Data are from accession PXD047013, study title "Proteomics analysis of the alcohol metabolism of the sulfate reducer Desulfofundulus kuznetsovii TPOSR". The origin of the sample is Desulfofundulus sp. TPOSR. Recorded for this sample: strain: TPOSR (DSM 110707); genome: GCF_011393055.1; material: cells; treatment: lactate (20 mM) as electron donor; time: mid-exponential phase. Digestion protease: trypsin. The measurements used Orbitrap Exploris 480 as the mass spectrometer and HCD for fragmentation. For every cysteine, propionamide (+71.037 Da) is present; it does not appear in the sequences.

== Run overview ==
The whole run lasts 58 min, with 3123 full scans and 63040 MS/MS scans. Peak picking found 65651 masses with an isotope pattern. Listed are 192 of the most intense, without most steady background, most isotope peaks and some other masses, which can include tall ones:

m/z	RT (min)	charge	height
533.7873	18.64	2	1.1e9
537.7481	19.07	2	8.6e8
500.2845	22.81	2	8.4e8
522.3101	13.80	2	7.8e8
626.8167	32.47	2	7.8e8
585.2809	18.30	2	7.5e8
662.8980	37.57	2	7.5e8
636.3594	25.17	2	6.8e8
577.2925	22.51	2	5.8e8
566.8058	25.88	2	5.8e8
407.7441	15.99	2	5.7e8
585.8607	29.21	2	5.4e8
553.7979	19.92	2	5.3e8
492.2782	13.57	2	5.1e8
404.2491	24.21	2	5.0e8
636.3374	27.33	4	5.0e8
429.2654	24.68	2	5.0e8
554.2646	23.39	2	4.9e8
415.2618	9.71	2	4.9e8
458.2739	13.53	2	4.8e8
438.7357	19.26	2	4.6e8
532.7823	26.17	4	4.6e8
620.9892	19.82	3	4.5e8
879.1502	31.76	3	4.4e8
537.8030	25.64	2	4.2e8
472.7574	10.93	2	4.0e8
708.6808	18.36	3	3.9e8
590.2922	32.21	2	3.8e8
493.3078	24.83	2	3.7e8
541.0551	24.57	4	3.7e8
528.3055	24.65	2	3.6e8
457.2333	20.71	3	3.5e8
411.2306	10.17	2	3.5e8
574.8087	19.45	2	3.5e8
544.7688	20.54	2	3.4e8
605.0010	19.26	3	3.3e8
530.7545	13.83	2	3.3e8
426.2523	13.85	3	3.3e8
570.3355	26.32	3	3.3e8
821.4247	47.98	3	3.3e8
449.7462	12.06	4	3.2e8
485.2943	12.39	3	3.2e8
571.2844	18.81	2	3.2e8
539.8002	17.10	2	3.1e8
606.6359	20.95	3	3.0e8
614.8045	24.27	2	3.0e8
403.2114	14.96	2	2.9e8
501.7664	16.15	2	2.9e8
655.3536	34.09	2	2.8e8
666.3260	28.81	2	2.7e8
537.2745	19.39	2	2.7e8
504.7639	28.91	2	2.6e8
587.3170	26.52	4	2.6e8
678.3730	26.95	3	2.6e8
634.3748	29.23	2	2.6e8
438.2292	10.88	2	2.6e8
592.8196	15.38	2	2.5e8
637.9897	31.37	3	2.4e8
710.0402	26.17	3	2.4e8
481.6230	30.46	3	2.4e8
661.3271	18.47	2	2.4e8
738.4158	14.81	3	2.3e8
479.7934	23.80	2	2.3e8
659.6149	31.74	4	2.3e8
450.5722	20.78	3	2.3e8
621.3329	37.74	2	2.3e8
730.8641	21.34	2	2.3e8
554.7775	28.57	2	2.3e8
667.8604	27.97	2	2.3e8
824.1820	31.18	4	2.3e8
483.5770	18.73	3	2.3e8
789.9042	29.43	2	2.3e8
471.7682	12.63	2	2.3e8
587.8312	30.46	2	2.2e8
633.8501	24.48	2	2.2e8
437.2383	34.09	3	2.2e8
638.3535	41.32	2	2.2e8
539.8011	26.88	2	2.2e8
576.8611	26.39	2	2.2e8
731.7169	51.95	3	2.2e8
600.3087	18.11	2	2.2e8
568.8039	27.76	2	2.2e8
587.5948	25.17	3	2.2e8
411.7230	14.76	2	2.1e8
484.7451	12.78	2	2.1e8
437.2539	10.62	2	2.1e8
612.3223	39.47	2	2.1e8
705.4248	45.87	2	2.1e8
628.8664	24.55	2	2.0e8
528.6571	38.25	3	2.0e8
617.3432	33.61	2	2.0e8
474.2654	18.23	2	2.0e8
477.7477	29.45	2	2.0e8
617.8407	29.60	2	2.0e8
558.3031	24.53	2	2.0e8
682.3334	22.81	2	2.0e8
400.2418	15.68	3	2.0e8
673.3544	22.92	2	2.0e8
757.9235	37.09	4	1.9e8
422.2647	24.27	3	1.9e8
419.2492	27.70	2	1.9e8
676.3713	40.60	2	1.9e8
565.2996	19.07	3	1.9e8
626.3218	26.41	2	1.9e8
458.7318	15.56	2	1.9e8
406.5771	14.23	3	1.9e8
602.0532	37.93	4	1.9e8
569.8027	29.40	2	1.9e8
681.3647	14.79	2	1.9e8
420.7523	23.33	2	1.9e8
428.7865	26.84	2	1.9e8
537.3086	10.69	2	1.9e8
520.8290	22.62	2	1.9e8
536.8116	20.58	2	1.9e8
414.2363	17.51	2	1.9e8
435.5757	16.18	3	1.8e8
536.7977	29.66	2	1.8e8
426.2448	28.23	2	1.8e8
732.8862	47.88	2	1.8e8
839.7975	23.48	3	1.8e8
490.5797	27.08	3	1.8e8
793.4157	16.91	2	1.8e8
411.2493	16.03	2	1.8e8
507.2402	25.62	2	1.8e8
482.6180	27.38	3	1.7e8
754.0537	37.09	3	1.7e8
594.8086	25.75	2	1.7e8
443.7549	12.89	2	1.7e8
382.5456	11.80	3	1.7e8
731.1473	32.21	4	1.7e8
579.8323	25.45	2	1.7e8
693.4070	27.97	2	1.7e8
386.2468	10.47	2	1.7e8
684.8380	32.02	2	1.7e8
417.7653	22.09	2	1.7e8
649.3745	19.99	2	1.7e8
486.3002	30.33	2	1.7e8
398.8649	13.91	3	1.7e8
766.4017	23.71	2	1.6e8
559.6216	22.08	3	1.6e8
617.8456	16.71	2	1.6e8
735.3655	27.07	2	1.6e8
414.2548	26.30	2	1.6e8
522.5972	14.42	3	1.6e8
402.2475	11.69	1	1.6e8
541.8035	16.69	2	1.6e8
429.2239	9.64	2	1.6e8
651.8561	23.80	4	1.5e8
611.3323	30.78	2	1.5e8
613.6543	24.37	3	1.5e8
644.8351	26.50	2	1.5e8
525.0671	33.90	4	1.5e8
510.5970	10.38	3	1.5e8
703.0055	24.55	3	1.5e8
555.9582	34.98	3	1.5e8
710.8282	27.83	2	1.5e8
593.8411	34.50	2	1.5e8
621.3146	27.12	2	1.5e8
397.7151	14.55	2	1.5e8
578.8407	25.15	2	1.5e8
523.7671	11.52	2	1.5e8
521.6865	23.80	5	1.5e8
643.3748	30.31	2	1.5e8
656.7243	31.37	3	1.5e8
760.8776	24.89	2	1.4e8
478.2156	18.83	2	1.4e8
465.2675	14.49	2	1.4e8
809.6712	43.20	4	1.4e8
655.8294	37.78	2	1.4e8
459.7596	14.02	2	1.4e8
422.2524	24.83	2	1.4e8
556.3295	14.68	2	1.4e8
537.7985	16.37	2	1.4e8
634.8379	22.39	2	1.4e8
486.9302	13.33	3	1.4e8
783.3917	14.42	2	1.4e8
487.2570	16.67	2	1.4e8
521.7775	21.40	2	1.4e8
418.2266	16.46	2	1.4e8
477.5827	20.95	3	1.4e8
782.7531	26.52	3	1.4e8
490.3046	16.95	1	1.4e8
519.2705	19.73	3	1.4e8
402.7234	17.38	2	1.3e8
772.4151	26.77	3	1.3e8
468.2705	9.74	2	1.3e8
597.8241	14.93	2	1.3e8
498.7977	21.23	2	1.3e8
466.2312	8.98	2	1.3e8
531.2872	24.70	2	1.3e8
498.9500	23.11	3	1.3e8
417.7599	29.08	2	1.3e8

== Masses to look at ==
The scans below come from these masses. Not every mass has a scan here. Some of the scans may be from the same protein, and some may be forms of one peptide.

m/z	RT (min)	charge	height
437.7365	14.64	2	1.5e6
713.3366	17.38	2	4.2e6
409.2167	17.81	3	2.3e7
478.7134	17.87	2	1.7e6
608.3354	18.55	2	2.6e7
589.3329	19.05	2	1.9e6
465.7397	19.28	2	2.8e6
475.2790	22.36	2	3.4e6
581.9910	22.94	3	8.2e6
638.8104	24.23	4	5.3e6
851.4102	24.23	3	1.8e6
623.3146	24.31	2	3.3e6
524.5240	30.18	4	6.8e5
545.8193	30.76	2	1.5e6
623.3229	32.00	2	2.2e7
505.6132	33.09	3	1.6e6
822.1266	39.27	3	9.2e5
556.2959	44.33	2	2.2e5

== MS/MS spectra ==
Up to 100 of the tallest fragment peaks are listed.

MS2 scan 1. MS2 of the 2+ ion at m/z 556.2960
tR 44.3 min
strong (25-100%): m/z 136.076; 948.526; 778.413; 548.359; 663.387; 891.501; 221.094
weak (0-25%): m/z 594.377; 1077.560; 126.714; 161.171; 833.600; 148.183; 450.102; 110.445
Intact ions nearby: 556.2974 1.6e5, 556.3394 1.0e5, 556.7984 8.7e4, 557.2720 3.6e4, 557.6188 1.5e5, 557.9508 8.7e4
Peak identities: 548.36 y4, 663.39 y5, 778.41 y6, 891.50 y7, 948.53 y8, 221.09 b2, 136.08 immonium Y
Assignment: YGIDDLRLF
Conf.: near certain, 99%
Other contenders: none in contention

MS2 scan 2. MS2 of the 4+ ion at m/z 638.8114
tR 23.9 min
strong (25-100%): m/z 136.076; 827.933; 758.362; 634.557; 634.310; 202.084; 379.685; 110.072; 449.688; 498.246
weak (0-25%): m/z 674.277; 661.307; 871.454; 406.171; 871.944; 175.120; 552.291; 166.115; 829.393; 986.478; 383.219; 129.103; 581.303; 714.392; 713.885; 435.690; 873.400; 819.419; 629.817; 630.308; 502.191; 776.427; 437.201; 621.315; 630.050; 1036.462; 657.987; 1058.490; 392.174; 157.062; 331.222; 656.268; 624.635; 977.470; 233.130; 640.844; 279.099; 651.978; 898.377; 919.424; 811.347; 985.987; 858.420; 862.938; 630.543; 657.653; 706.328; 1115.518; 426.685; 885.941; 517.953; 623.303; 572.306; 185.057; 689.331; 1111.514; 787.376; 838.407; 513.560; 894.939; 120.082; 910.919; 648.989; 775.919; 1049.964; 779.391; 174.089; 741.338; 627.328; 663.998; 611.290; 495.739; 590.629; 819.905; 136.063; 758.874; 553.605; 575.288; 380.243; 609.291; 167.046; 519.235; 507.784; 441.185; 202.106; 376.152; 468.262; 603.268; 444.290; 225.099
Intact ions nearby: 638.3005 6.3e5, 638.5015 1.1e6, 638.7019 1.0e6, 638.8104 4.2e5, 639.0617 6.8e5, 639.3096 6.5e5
Peak identities: 175.12 y1, 331.22 y2, 166.12 y2^2+, 507.78 y9^2+, 713.89 y12^2+, 779.39 y13^2+, 827.93 y14^2+, 552.29 y14^3+, 871.45 y15^2+, 581.30 y15^3+, 502.19 b4, 674.28 b6, 811.35 b7, 406.17 b7^2+, 898.38 b8, 449.69 b8^2+, 376.15 b10^3+, 513.56 b13^3+, 1111.51 b20^2+, 741.34 b20^3+, 819.42 y14-17^2+, 862.94 y15-17^2+, 656.27 b6-18, 634.31 precursor-18^4+, 634.56 precursor-17^4+, 110.07 immonium H, 120.08 immonium F, 714.39 y12^2+ isotope
Assignment: RDDDATHSPMFHQVEGLAVDRR
Conf.: very likely, 90%
Other contenders: none in contention
Another precursor seems to contribute: SNLGLTHHMFGRDHAGVGTYYDPYDAHR, 5+, precursor 638.30. Ions: 202.08 b2, 383.22 y3, 498.25 y4, 661.31 y5, 758.36 y6

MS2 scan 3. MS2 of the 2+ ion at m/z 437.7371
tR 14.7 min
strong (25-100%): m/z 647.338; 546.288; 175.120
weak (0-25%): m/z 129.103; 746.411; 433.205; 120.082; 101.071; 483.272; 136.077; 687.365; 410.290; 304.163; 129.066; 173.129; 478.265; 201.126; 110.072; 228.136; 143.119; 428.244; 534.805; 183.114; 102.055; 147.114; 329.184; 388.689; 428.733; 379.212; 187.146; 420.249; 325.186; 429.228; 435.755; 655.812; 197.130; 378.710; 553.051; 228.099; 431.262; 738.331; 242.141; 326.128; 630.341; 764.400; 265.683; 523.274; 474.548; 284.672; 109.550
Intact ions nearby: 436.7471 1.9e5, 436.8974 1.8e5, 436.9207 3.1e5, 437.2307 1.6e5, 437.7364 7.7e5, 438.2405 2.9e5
Peak identities: 175.12 y1, 304.16 y2, 433.21 y3, 546.29 y4, 647.34 y5, 746.41 y6, 129.07 b2, 228.14 b3, 329.18 b4, 101.07 a2, 428.73 precursor-18^2+, 429.23 precursor-17^2+, 173.13 int. VT-28, 183.11 int. VT-18, 201.13 int. VT, 102.06 immonium E
Assignment: GAVTLEER
Conf.: near certain, 99%
Other contenders: none in contention

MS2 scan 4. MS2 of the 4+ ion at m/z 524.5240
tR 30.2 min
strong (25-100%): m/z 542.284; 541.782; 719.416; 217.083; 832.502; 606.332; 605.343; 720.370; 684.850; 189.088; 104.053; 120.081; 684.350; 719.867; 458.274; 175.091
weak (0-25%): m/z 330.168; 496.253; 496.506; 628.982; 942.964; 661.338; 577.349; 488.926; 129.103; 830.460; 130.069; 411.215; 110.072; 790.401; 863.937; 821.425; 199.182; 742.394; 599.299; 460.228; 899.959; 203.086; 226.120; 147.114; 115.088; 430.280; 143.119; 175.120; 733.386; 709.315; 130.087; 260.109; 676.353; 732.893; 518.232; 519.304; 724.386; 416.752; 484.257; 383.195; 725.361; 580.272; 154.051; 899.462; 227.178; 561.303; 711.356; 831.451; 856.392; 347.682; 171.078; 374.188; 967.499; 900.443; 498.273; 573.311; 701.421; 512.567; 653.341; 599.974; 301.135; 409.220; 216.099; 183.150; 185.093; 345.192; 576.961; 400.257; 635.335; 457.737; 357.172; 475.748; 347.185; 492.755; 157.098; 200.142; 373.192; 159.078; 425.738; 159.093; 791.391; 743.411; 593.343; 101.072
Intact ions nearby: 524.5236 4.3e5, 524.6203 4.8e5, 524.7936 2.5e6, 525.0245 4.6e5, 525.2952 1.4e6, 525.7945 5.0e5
Peak identities: 175.12 y1, 226.12 y3^2+, 580.27 y4, 709.32 y5, 856.39 y6, 492.76 y7^2+, 732.89 y11^2+, 488.93 y11^3+, 790.40 y12^2+, 863.94 y13^2+, 899.46 y14^2+, 599.97 y14^3+, 942.96 y15^2+, 628.98 y15^3+, 661.34 y16^3+, 496.25 y16^4+, 724.39 y11-17^2+, 498.27 b5-18, 183.15 a2, 120.08 immonium F, 496.51 y16^4+ isotope, 899.96 y14^2+ isotope
Assignment: LPSAFDNRPLKFEEFER
Conf.: very likely, 90%
Other contenders: none in contention
Another precursor seems to contribute: SEILSQMLK, 2+, precursor 524.79. Ions: 147.11 y1, 217.08 b2, 330.17 b3, 606.33 y5, 719.42 y6, 832.50 y7

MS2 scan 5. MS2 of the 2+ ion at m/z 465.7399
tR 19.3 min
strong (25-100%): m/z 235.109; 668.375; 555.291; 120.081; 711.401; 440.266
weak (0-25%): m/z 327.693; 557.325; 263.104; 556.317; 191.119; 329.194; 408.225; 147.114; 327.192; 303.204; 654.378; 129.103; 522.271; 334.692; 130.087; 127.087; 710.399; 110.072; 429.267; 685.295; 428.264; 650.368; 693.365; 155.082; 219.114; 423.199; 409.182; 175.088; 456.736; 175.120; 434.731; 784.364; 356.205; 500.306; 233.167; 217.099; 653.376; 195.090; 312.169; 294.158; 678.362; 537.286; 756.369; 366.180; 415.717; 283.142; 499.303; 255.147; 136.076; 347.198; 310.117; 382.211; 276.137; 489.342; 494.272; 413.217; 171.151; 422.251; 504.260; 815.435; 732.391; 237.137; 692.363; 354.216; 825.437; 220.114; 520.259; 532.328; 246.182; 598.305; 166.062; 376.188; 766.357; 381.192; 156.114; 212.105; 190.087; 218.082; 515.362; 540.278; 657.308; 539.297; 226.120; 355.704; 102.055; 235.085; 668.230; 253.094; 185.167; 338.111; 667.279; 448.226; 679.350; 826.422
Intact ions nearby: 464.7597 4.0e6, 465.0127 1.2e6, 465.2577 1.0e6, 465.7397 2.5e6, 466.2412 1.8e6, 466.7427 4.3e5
Peak identities: 147.11 y1, 246.18 y2, 303.20 y3, 440.27 y4, 555.29 y5, 668.38 y6, 334.69 y6^2+, 408.23 y7^2+, 263.10 b2, 376.19 b3, 685.30 b6, 784.36 b7, 129.10 y1-18, 130.09 y1-17, 422.25 y4-18, 537.29 y5-18, 650.37 y6-18, 766.36 b7-18, 235.11 a2, 756.37 a7, 456.74 precursor-18^2+, 195.09 int. HG, 253.09 int. DH, 294.16 int. HGV, 310.12 int. DHG, 366.18 int. LDH, 409.18 int. DHGV, 423.20 int. LDHG, 110.07 immonium H, 120.08 immonium F
Assignment: DFLDHGVK
Conf.: near certain, 99%
Other contenders: none in contention

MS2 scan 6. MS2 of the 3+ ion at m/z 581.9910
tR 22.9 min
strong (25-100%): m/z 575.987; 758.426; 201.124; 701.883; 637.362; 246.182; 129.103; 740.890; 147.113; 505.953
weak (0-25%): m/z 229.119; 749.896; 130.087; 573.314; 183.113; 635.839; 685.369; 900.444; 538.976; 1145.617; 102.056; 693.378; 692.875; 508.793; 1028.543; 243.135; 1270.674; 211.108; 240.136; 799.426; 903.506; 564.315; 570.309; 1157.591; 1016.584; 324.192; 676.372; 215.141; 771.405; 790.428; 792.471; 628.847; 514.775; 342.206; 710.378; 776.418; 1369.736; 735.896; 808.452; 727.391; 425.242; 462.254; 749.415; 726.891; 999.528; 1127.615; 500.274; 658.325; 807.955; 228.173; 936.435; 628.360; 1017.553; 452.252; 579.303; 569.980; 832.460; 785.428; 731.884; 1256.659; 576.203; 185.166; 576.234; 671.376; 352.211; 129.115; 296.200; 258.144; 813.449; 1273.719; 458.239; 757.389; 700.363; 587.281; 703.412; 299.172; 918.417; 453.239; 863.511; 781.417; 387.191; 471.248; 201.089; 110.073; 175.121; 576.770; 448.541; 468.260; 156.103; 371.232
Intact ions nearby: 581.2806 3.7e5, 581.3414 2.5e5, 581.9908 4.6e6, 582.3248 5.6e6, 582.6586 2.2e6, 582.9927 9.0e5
Peak identities: 147.11 y1, 246.18 y2, 703.41 y6, 352.21 y6^2+, 832.46 y7, 452.25 y8^2+, 1016.58 y9, 508.79 y9^2+, 1145.62 y10, 573.31 y10^2+, 1273.72 y11, 637.36 y11^2+, 701.88 y12^2+, 468.26 y12^3+, 758.43 y13^2+, 505.95 y13^3+, 807.96 y14^2+, 538.98 y14^3+, 229.12 b2, 342.21 b3, 471.25 b4, 1369.74 b12, 685.37 b12^2+, 749.90 b13^2+, 799.43 b14^2+, 129.10 y1-18, 130.09 y1-17, 228.17 y2-18, 500.27 y9-17^2+, 1127.62 y10-18, 564.32 y10-18^2+, 628.36 y11-18^2+, 628.85 y11-17^2+, 692.88 y12-18^2+, 693.38 y12-17^2+, 749.42 y13-18^2+, 211.11 b2-18, 324.19 b3-18, 453.24 b4-18, 710.38 b6-18, 676.37 b12-18^2+, 740.89 b13-18^2+, 790.43 b14-18^2+, 102.06 a1, 201.12 a2, 575.99 precursor-18^3+, 201.09 int. AE, 215.14 int. LE-28, 240.14 int. EK-18, 243.14 int. LE, 258.14 int. EK, 371.23 int. LEK, 387.19 int. EKE, 458.24 int. AERT, 129.12 immonium R, 808.45 y14^2+ isotope
Assignment: EVLEKELAERTAEVK
Conf.: near certain, 99%
Other contenders: none in contention

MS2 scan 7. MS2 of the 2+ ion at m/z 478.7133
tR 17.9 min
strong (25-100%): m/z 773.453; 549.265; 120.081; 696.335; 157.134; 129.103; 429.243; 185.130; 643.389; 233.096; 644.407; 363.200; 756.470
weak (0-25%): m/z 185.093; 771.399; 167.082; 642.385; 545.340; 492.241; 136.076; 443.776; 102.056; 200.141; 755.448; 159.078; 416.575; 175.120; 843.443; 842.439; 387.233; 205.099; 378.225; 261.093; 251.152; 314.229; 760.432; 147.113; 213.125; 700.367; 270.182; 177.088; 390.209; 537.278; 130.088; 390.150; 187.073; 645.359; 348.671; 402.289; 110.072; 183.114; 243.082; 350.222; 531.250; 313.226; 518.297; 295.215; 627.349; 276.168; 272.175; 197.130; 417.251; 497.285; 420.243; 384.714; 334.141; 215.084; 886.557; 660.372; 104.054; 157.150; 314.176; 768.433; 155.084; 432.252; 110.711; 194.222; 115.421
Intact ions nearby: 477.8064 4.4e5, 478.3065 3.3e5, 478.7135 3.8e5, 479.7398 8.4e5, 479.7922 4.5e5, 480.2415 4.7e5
Peak identities: 175.12 y1, 276.17 y2, 363.20 y3, 492.24 y4, 549.27 y5, 696.34 y6, 348.67 y6^2+, 261.09 b2, 531.25 y5-18, 243.08 b2-18, 390.15 b3-18, 102.06 a1, 233.10 a2, 334.14 int. FGE, 104.05 immonium M, 120.08 immonium F
Assignment: EMFGESTR
Conf.: near certain, 99%
Other contenders: none in contention

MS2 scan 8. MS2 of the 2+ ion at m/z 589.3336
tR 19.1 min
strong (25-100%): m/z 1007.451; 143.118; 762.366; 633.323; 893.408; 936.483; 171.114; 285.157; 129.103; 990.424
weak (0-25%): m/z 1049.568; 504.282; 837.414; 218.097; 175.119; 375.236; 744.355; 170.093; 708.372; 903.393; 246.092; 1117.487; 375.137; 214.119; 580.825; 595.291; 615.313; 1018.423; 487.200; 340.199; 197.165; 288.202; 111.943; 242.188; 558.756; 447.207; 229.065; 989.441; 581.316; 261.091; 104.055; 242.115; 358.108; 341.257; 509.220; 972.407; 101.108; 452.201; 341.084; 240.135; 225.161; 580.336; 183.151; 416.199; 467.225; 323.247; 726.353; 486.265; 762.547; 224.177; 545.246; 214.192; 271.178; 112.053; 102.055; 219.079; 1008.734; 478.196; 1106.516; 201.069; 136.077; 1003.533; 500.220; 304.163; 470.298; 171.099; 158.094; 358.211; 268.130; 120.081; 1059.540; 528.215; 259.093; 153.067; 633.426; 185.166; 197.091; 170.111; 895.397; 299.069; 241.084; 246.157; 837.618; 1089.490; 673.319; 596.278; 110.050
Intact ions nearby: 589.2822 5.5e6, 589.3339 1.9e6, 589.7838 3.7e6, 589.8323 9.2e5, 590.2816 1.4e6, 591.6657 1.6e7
Peak identities: 175.12 y1, 304.16 y2, 467.23 y3, 595.29 y4, 708.37 y5, 837.41 y6, 936.48 y7, 1049.57 y8, 242.19 b2, 341.26 b3, 470.30 b4, 158.09 y1-17, 224.18 b2-18, 225.16 b2-17, 323.25 b3-18, 101.11 a1, 214.19 a2, 580.34 precursor-18^2+, 580.83 precursor-17^2+, 102.06 immonium E, 136.08 immonium Y
Assignment: KLVEIQYER
Conf.: near certain, 99%
Other contenders: none in contention
Another precursor seems to contribute: AVNMEEESLR, 2+, precursor 589.28. Ions: 171.11 b2, 285.16 b3, 288.20 y2, 375.24 y3, 416.20 b4, 504.28 y4, 545.25 b5, 633.32 y5, 762.37 y6, 893.41 y7, 1007.45 y8, 1106.52 y9

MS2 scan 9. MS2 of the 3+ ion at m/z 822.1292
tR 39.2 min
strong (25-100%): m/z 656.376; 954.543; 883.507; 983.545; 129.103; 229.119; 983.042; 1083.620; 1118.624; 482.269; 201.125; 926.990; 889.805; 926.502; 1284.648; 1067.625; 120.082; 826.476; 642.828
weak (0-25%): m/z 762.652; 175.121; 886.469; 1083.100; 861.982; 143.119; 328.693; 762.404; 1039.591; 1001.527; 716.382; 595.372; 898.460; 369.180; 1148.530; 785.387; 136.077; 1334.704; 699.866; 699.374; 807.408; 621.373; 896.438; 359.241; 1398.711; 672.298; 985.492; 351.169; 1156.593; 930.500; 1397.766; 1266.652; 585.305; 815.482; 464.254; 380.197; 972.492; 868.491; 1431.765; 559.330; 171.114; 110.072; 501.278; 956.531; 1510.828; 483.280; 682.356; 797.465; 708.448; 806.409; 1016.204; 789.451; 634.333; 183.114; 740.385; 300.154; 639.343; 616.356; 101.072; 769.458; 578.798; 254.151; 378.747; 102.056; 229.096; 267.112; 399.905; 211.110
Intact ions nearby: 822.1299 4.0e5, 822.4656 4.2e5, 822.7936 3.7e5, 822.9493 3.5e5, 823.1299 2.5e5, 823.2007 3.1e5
Peak identities: 175.12 y1, 359.24 y3, 559.33 y5, 656.38 y6, 328.69 y6^2+, 769.46 y7, 826.48 y8, 883.51 y9, 954.54 y10, 1067.63 y11, 797.47 y15^2+, 861.98 y16^2+, 926.50 y17^2+, 983.04 y18^2+, 1039.59 y19^2+, 1083.10 y20^2+, 1118.62 y21^2+, 229.12 b2, 300.15 b3, 1156.59 b10, 578.80 b10^2+, 1284.65 b11, 642.83 b11^2+, 699.37 b12^2+, 1510.83 b13, 639.34 y6-17, 211.11 b2-18, 369.18 b4-18, 482.27 b5-18, 1266.65 b11-18, 102.06 a1, 201.13 a2, 143.12 int. VA-28, 171.11 int. VA, 101.07 immonium Q, 983.55 y18^2+ isotope
Assignment: EVASLIEEREQILAGGLPAEALR
Conf.: very likely, 90%
Other contenders: none in contention

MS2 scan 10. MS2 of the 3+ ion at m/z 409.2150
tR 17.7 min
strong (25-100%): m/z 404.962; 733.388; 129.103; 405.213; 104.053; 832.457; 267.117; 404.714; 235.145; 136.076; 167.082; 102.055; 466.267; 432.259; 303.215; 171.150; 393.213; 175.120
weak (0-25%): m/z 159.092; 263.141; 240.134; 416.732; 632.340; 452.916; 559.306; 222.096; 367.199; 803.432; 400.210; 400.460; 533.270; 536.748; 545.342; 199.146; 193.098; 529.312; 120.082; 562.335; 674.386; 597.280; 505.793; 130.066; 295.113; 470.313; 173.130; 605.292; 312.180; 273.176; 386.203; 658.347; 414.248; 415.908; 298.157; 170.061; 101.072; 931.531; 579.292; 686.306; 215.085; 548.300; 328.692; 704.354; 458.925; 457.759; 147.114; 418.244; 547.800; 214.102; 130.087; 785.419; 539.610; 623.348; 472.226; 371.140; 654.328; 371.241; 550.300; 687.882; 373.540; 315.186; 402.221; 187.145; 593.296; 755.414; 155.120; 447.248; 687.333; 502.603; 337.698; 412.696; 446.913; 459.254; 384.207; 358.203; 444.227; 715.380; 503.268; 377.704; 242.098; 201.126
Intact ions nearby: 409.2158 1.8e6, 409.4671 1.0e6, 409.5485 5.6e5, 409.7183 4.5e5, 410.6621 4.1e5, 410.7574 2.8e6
Peak identities: 147.11 y1, 418.24 y3, 533.27 y4, 632.34 y5, 733.39 y6, 367.20 y6^2+, 832.46 y7, 416.73 y7^2+, 931.53 y8, 466.27 y8^2+, 547.80 y9^2+, 295.11 b2, 129.10 y1-18, 130.09 y1-17, 715.38 y6-18, 457.76 y8-17^2+, 267.12 a2, 104.05 immonium M, 136.08 immonium Y, 548.30 y9^2+ isotope
Assignment: MYVVTVDRDK
Conf.: near certain, 99%
Other contenders: none in contention

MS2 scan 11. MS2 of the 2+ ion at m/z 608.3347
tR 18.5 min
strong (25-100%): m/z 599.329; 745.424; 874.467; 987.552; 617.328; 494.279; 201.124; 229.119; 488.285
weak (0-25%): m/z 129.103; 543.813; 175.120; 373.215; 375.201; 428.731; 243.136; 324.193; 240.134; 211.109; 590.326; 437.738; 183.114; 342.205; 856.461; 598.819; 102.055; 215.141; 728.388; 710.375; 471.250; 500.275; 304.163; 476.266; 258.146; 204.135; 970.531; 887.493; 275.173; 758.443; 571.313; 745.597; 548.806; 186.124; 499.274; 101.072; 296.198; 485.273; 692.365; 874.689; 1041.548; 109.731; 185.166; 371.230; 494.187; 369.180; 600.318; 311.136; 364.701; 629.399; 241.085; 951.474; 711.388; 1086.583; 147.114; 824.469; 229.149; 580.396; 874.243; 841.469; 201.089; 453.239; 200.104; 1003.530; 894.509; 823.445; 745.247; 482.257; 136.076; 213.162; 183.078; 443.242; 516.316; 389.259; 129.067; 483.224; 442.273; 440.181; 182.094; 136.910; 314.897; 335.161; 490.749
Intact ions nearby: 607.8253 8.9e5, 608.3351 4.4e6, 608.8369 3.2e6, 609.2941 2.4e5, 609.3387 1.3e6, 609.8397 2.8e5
Compared with scan 6, the neutral mass is about 528.30 Da lighter. Shared peaks include scan 6's b2, b3 and b4. Moved by the same mass: scan 6's y6 to 175.12 (y1 here), y7 to 304.16 (y2 here), y9 to 488.29 (y4 here), y10 to 617.33 (y5 here), y11 to 745.42 (y6 here).
Peak identities: 175.12 y1, 304.16 y2, 375.20 y3, 488.29 y4, 617.33 y5, 745.42 y6, 373.22 y6^2+, 874.47 y7, 437.74 y7^2+, 987.55 y8, 494.28 y8^2+, 543.81 y9^2+, 229.12 b2, 342.21 b3, 471.25 b4, 728.39 b6, 364.70 b6^2+, 841.47 b7, 1041.55 b9, 856.46 y7-18, 428.73 y7-18^2+, 970.53 y8-17, 485.27 y8-18^2+, 211.11 b2-18, 324.19 b3-18, 453.24 b4-18, 710.38 b6-18, 102.06 a1, 201.12 a2, 183.08 int. AE-18, 185.17 int. VL-28, 201.09 int. AE, 213.16 int. VL, 215.14 int. LE-28, 240.13 int. EK-18, 243.14 int. LE, 258.15 int. EK, 371.23 int. LEK, 500.28 int. LEKE
Assignment: EVLEKELAER
Conf.: near certain, 99%
Other contenders: none in contention
Another precursor seems to contribute: QAQEELQLAGK, 2+, precursor 607.82. Ions: 147.11 y1, 200.10 b2, 204.14 y2, 275.17 y3, 516.32 y5, 629.40 y6, 758.44 y7, 887.49 y8, 1086.58 y10

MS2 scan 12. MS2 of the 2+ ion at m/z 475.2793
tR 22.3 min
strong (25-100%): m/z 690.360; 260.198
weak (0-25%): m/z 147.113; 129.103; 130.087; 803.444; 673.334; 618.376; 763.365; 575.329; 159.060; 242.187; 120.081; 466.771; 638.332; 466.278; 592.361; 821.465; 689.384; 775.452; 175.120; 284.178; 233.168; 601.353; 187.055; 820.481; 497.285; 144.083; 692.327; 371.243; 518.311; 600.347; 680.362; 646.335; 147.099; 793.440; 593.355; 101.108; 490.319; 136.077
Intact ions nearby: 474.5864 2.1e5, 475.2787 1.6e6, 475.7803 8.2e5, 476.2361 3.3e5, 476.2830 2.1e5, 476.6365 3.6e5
Peak identities: 147.11 y1, 260.20 y2, 680.36 y6, 371.24 b3, 518.31 b4, 575.33 b5, 690.36 b6, 803.44 b7, 129.10 y1-18, 130.09 y1-17, 242.19 y2-18, 673.33 b6-17, 490.32 a4, 775.45 a7, 466.28 precursor-18^2+, 466.77 precursor-17^2+, 101.11 immonium K, 120.08 immonium F
Assignment: RITFGDLK
Conf.: near certain, 99%
Other contenders: none in contention

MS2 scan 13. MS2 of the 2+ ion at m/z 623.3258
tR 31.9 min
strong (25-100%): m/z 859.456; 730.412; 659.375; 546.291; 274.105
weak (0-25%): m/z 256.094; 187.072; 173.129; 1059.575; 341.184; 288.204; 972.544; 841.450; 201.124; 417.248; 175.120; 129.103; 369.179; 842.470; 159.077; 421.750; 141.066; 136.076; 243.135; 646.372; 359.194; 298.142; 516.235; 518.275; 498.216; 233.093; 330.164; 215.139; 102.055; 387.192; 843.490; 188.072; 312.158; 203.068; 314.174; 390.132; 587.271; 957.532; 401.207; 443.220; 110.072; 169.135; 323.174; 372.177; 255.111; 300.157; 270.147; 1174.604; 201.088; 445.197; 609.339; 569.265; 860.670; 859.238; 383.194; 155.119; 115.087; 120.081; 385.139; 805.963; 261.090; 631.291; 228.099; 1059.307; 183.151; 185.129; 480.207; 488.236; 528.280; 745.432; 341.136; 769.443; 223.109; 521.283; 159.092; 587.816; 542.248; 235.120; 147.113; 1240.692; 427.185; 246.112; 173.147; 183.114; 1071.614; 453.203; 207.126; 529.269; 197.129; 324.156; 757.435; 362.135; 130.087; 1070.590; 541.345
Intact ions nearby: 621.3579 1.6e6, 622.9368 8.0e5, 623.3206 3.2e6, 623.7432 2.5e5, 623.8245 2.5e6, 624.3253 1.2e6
Peak identities: 175.12 y1, 288.20 y2, 417.25 y3, 546.29 y4, 659.38 y5, 730.41 y6, 859.46 y7, 972.54 y8, 1059.58 y9, 1174.60 y10, 187.07 b2, 274.11 b3, 387.19 b4, 516.24 b5, 587.27 b6, 528.28 y4-18, 529.27 y4-17, 841.45 y7-18, 521.28 y9-18^2+, 256.09 b3-18, 369.18 b4-18, 159.08 a2, 246.11 a3, 359.19 a4, 488.24 a5, 173.13 int. SL-28, 183.11 int. SL-18, 185.13 int. AL, 201.09 int. EA, 201.12 int. SL, 203.07 int. DS, 215.14 int. LE-28, 243.14 int. LE, 314.17 int. LEA, 372.18 int. LEE, 401.21 int. SLEA, 445.20 int. DSLE, 102.06 immonium E
Assignment: ADSLEALEEIR
Conf.: near certain, 99%
Other contenders: none in contention

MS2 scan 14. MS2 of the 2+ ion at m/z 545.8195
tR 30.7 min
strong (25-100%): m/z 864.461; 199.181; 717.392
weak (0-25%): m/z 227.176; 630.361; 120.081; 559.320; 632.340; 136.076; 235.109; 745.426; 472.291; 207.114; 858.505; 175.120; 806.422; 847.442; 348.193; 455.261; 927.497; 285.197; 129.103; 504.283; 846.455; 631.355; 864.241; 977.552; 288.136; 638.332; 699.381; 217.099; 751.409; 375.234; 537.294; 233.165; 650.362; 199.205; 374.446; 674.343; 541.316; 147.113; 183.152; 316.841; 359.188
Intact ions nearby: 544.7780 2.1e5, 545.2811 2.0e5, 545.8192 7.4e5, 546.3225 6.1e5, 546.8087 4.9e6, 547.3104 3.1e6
Peak identities: 175.12 y1, 375.23 y3, 472.29 y4, 559.32 y5, 630.36 y6, 717.39 y7, 864.46 y8, 977.55 y9, 227.18 b2, 455.26 y4-17, 541.32 y5-18, 699.38 y7-18, 846.46 y8-18, 847.44 y8-17, 199.18 a2, 207.11 int. FS-28, 217.10 int. FS-18, 235.11 int. FS, 348.19 int. IFS, 120.08 immonium F
Assignment: LIFSASPLSR
Conf.: near certain, 99%
Other contenders: none in contention

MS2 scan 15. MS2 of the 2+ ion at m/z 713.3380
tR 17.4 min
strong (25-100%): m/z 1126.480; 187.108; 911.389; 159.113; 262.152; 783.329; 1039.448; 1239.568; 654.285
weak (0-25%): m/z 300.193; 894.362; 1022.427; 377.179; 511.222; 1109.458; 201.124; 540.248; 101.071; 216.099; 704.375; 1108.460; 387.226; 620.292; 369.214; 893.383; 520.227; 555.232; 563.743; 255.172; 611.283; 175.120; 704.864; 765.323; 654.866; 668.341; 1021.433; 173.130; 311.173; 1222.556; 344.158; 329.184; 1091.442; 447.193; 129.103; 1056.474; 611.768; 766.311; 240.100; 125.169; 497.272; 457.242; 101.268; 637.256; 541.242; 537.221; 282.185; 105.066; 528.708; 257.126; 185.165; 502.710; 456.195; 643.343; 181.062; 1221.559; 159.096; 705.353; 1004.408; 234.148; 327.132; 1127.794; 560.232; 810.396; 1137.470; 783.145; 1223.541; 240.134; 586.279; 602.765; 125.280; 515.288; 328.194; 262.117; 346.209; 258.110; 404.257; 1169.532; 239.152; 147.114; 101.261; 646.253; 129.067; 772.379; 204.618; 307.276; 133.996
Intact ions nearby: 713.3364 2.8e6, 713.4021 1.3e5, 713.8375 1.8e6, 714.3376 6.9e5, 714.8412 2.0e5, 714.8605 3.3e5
Peak identities: 175.12 y1, 262.15 y2, 377.18 y3, 540.25 y4, 654.29 y5, 783.33 y6, 911.39 y7, 456.20 y7^2+, 1039.45 y8, 520.23 y8^2+, 1126.48 y9, 563.74 y9^2+, 1239.57 y10, 620.29 y10^2+, 187.11 b2, 300.19 b3, 387.23 b4, 515.29 b5, 643.34 b6, 637.26 y5-17, 765.32 y6-18, 893.38 y7-18, 894.36 y7-17, 447.19 y7-18^2+, 1021.43 y8-18, 1022.43 y8-17, 511.22 y8-18^2+, 1108.46 y9-18, 1109.46 y9-17, 555.23 y9-17^2+, 1221.56 y10-18, 611.28 y10-18^2+, 611.77 y10-17^2+, 282.19 b3-18, 369.21 b4-18, 497.27 b5-18, 159.11 a2, 173.13 int. LS-28, 201.12 int. LS, 216.10 int. SQ, 240.10 int. QE-18, 257.13 int. QQ, 258.11 int. QE, 311.17 int. LSQ-18, 329.18 int. LSQ, 344.16 int. SQQ, 457.24 int. LSQQ, 101.07 immonium Q
Assignment: SVLSQQENYDSR
Conf.: near certain, 99%
Other contenders: none in contention

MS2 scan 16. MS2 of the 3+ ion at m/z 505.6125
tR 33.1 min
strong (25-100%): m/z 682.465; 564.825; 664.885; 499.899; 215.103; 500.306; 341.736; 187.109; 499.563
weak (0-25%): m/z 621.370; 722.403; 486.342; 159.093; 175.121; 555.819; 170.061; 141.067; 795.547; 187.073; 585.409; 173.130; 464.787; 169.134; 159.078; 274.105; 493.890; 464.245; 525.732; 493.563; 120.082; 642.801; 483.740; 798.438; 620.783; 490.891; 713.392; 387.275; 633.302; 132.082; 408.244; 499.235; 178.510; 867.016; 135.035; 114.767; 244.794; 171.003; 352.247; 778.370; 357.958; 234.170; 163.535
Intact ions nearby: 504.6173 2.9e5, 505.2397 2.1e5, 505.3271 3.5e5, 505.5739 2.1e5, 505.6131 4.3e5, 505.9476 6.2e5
Against scan 13, this peptide measures about 269.18 Da heavier. Shared peaks include scan 13's b2, b3 and y1.
Peak identities: 175.12 y1, 408.24 y6^2+, 464.79 y7^2+, 500.31 y8^2+, 564.83 y9^2+, 621.37 y10^2+, 664.89 y11^2+, 722.40 y12^2+, 187.07 b2, 274.11 b3, 555.82 y9-18^2+, 713.39 y12-18^2+, 159.08 a2
Assignment: ADSLEALEEIRIR
Conf.: near certain, 99%
Other contenders: none in contention

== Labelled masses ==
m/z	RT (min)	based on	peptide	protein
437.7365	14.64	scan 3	GAVTLEER	Ferredoxin (A0A6N7ISX8)
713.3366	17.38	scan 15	SVLSQQENYDSR	RNA polymerase, sigma 54 subunit, RpoN/SigL (A0A1M6C491)
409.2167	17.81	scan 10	MYVVTVDRDK	Ferredoxin (A0A6N7ISX8)
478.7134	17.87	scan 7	EMFGESTR	pheS
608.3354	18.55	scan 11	EVLEKELAER	pheS
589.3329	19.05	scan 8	KLVEIQYER	uvrB
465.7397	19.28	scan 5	DFLDHGVK	RNA polymerase, sigma 54 subunit, RpoN/SigL (A0A1M6C491)
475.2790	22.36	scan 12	RITFGDLK	pheS
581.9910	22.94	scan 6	EVLEKELAERTAEVK	pheS
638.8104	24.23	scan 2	RDDDATHSPMFHQVEGLAVDRR	pheS
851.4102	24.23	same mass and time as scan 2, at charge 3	RDDDATHSPMFHQVEGLAVDRR	pheS
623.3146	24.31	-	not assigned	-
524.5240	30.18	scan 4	LPSAFDNRPLKFEEFER	uvrB
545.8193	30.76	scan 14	LIFSASPLSR	SNF2 family N-terminal domain-containing protein (A0A1M6CQ88)
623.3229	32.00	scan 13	ADSLEALEEIR	pheS
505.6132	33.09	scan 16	ADSLEALEEIRIR	pheS
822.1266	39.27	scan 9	EVASLIEEREQILAGGLPAEALR	SNF2 family N-terminal domain-containing protein (A0A1M6CQ88)
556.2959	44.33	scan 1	YGIDDLRLF	pheS

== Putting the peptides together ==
- Scans 1, 2, 6, 7, 11, 12, 13 and 16: 8 peptides of Phenylalanine--tRNA ligase alpha subunit (pheS, A0A1M6F6U9, Desulfofundulus thermosubterraneus). These scans cover residues 19-31, 66-80, 199-227, 236-243 and 321-329 of its 340 residues.
- Scans 3 and 10: 2 peptides of Ferredoxin (GFC01_10400, A0A6N7ISX8, Desulfofundulus thermobenzoicus). These scans cover residues 1-10 and 54-61 of its 61 residues.
- Scans 4 and 8: 2 peptides of UvrABC system protein B (uvrB, A0A1M6C369, Desulfofundulus thermosubterraneus). These scans cover residues 178-186 and 371-387 of its 680 residues.
- Scans 5 and 15: 2 peptides of RNA polymerase, sigma 54 subunit, RpoN/SigL (SAMN02745219_00589, A0A1M6C491, Desulfofundulus thermosubterraneus). These scans cover residues 298-309 and 348-355 of its 471 residues.
- Scans 9 and 14: 2 peptides of SNF2 family N-terminal domain-containing protein (SAMN02745219_00717, A0A1M6CQ88, Desulfofundulus thermosubterraneus). These scans cover residues 585-594 and 1211-1233 of its 1303 residues.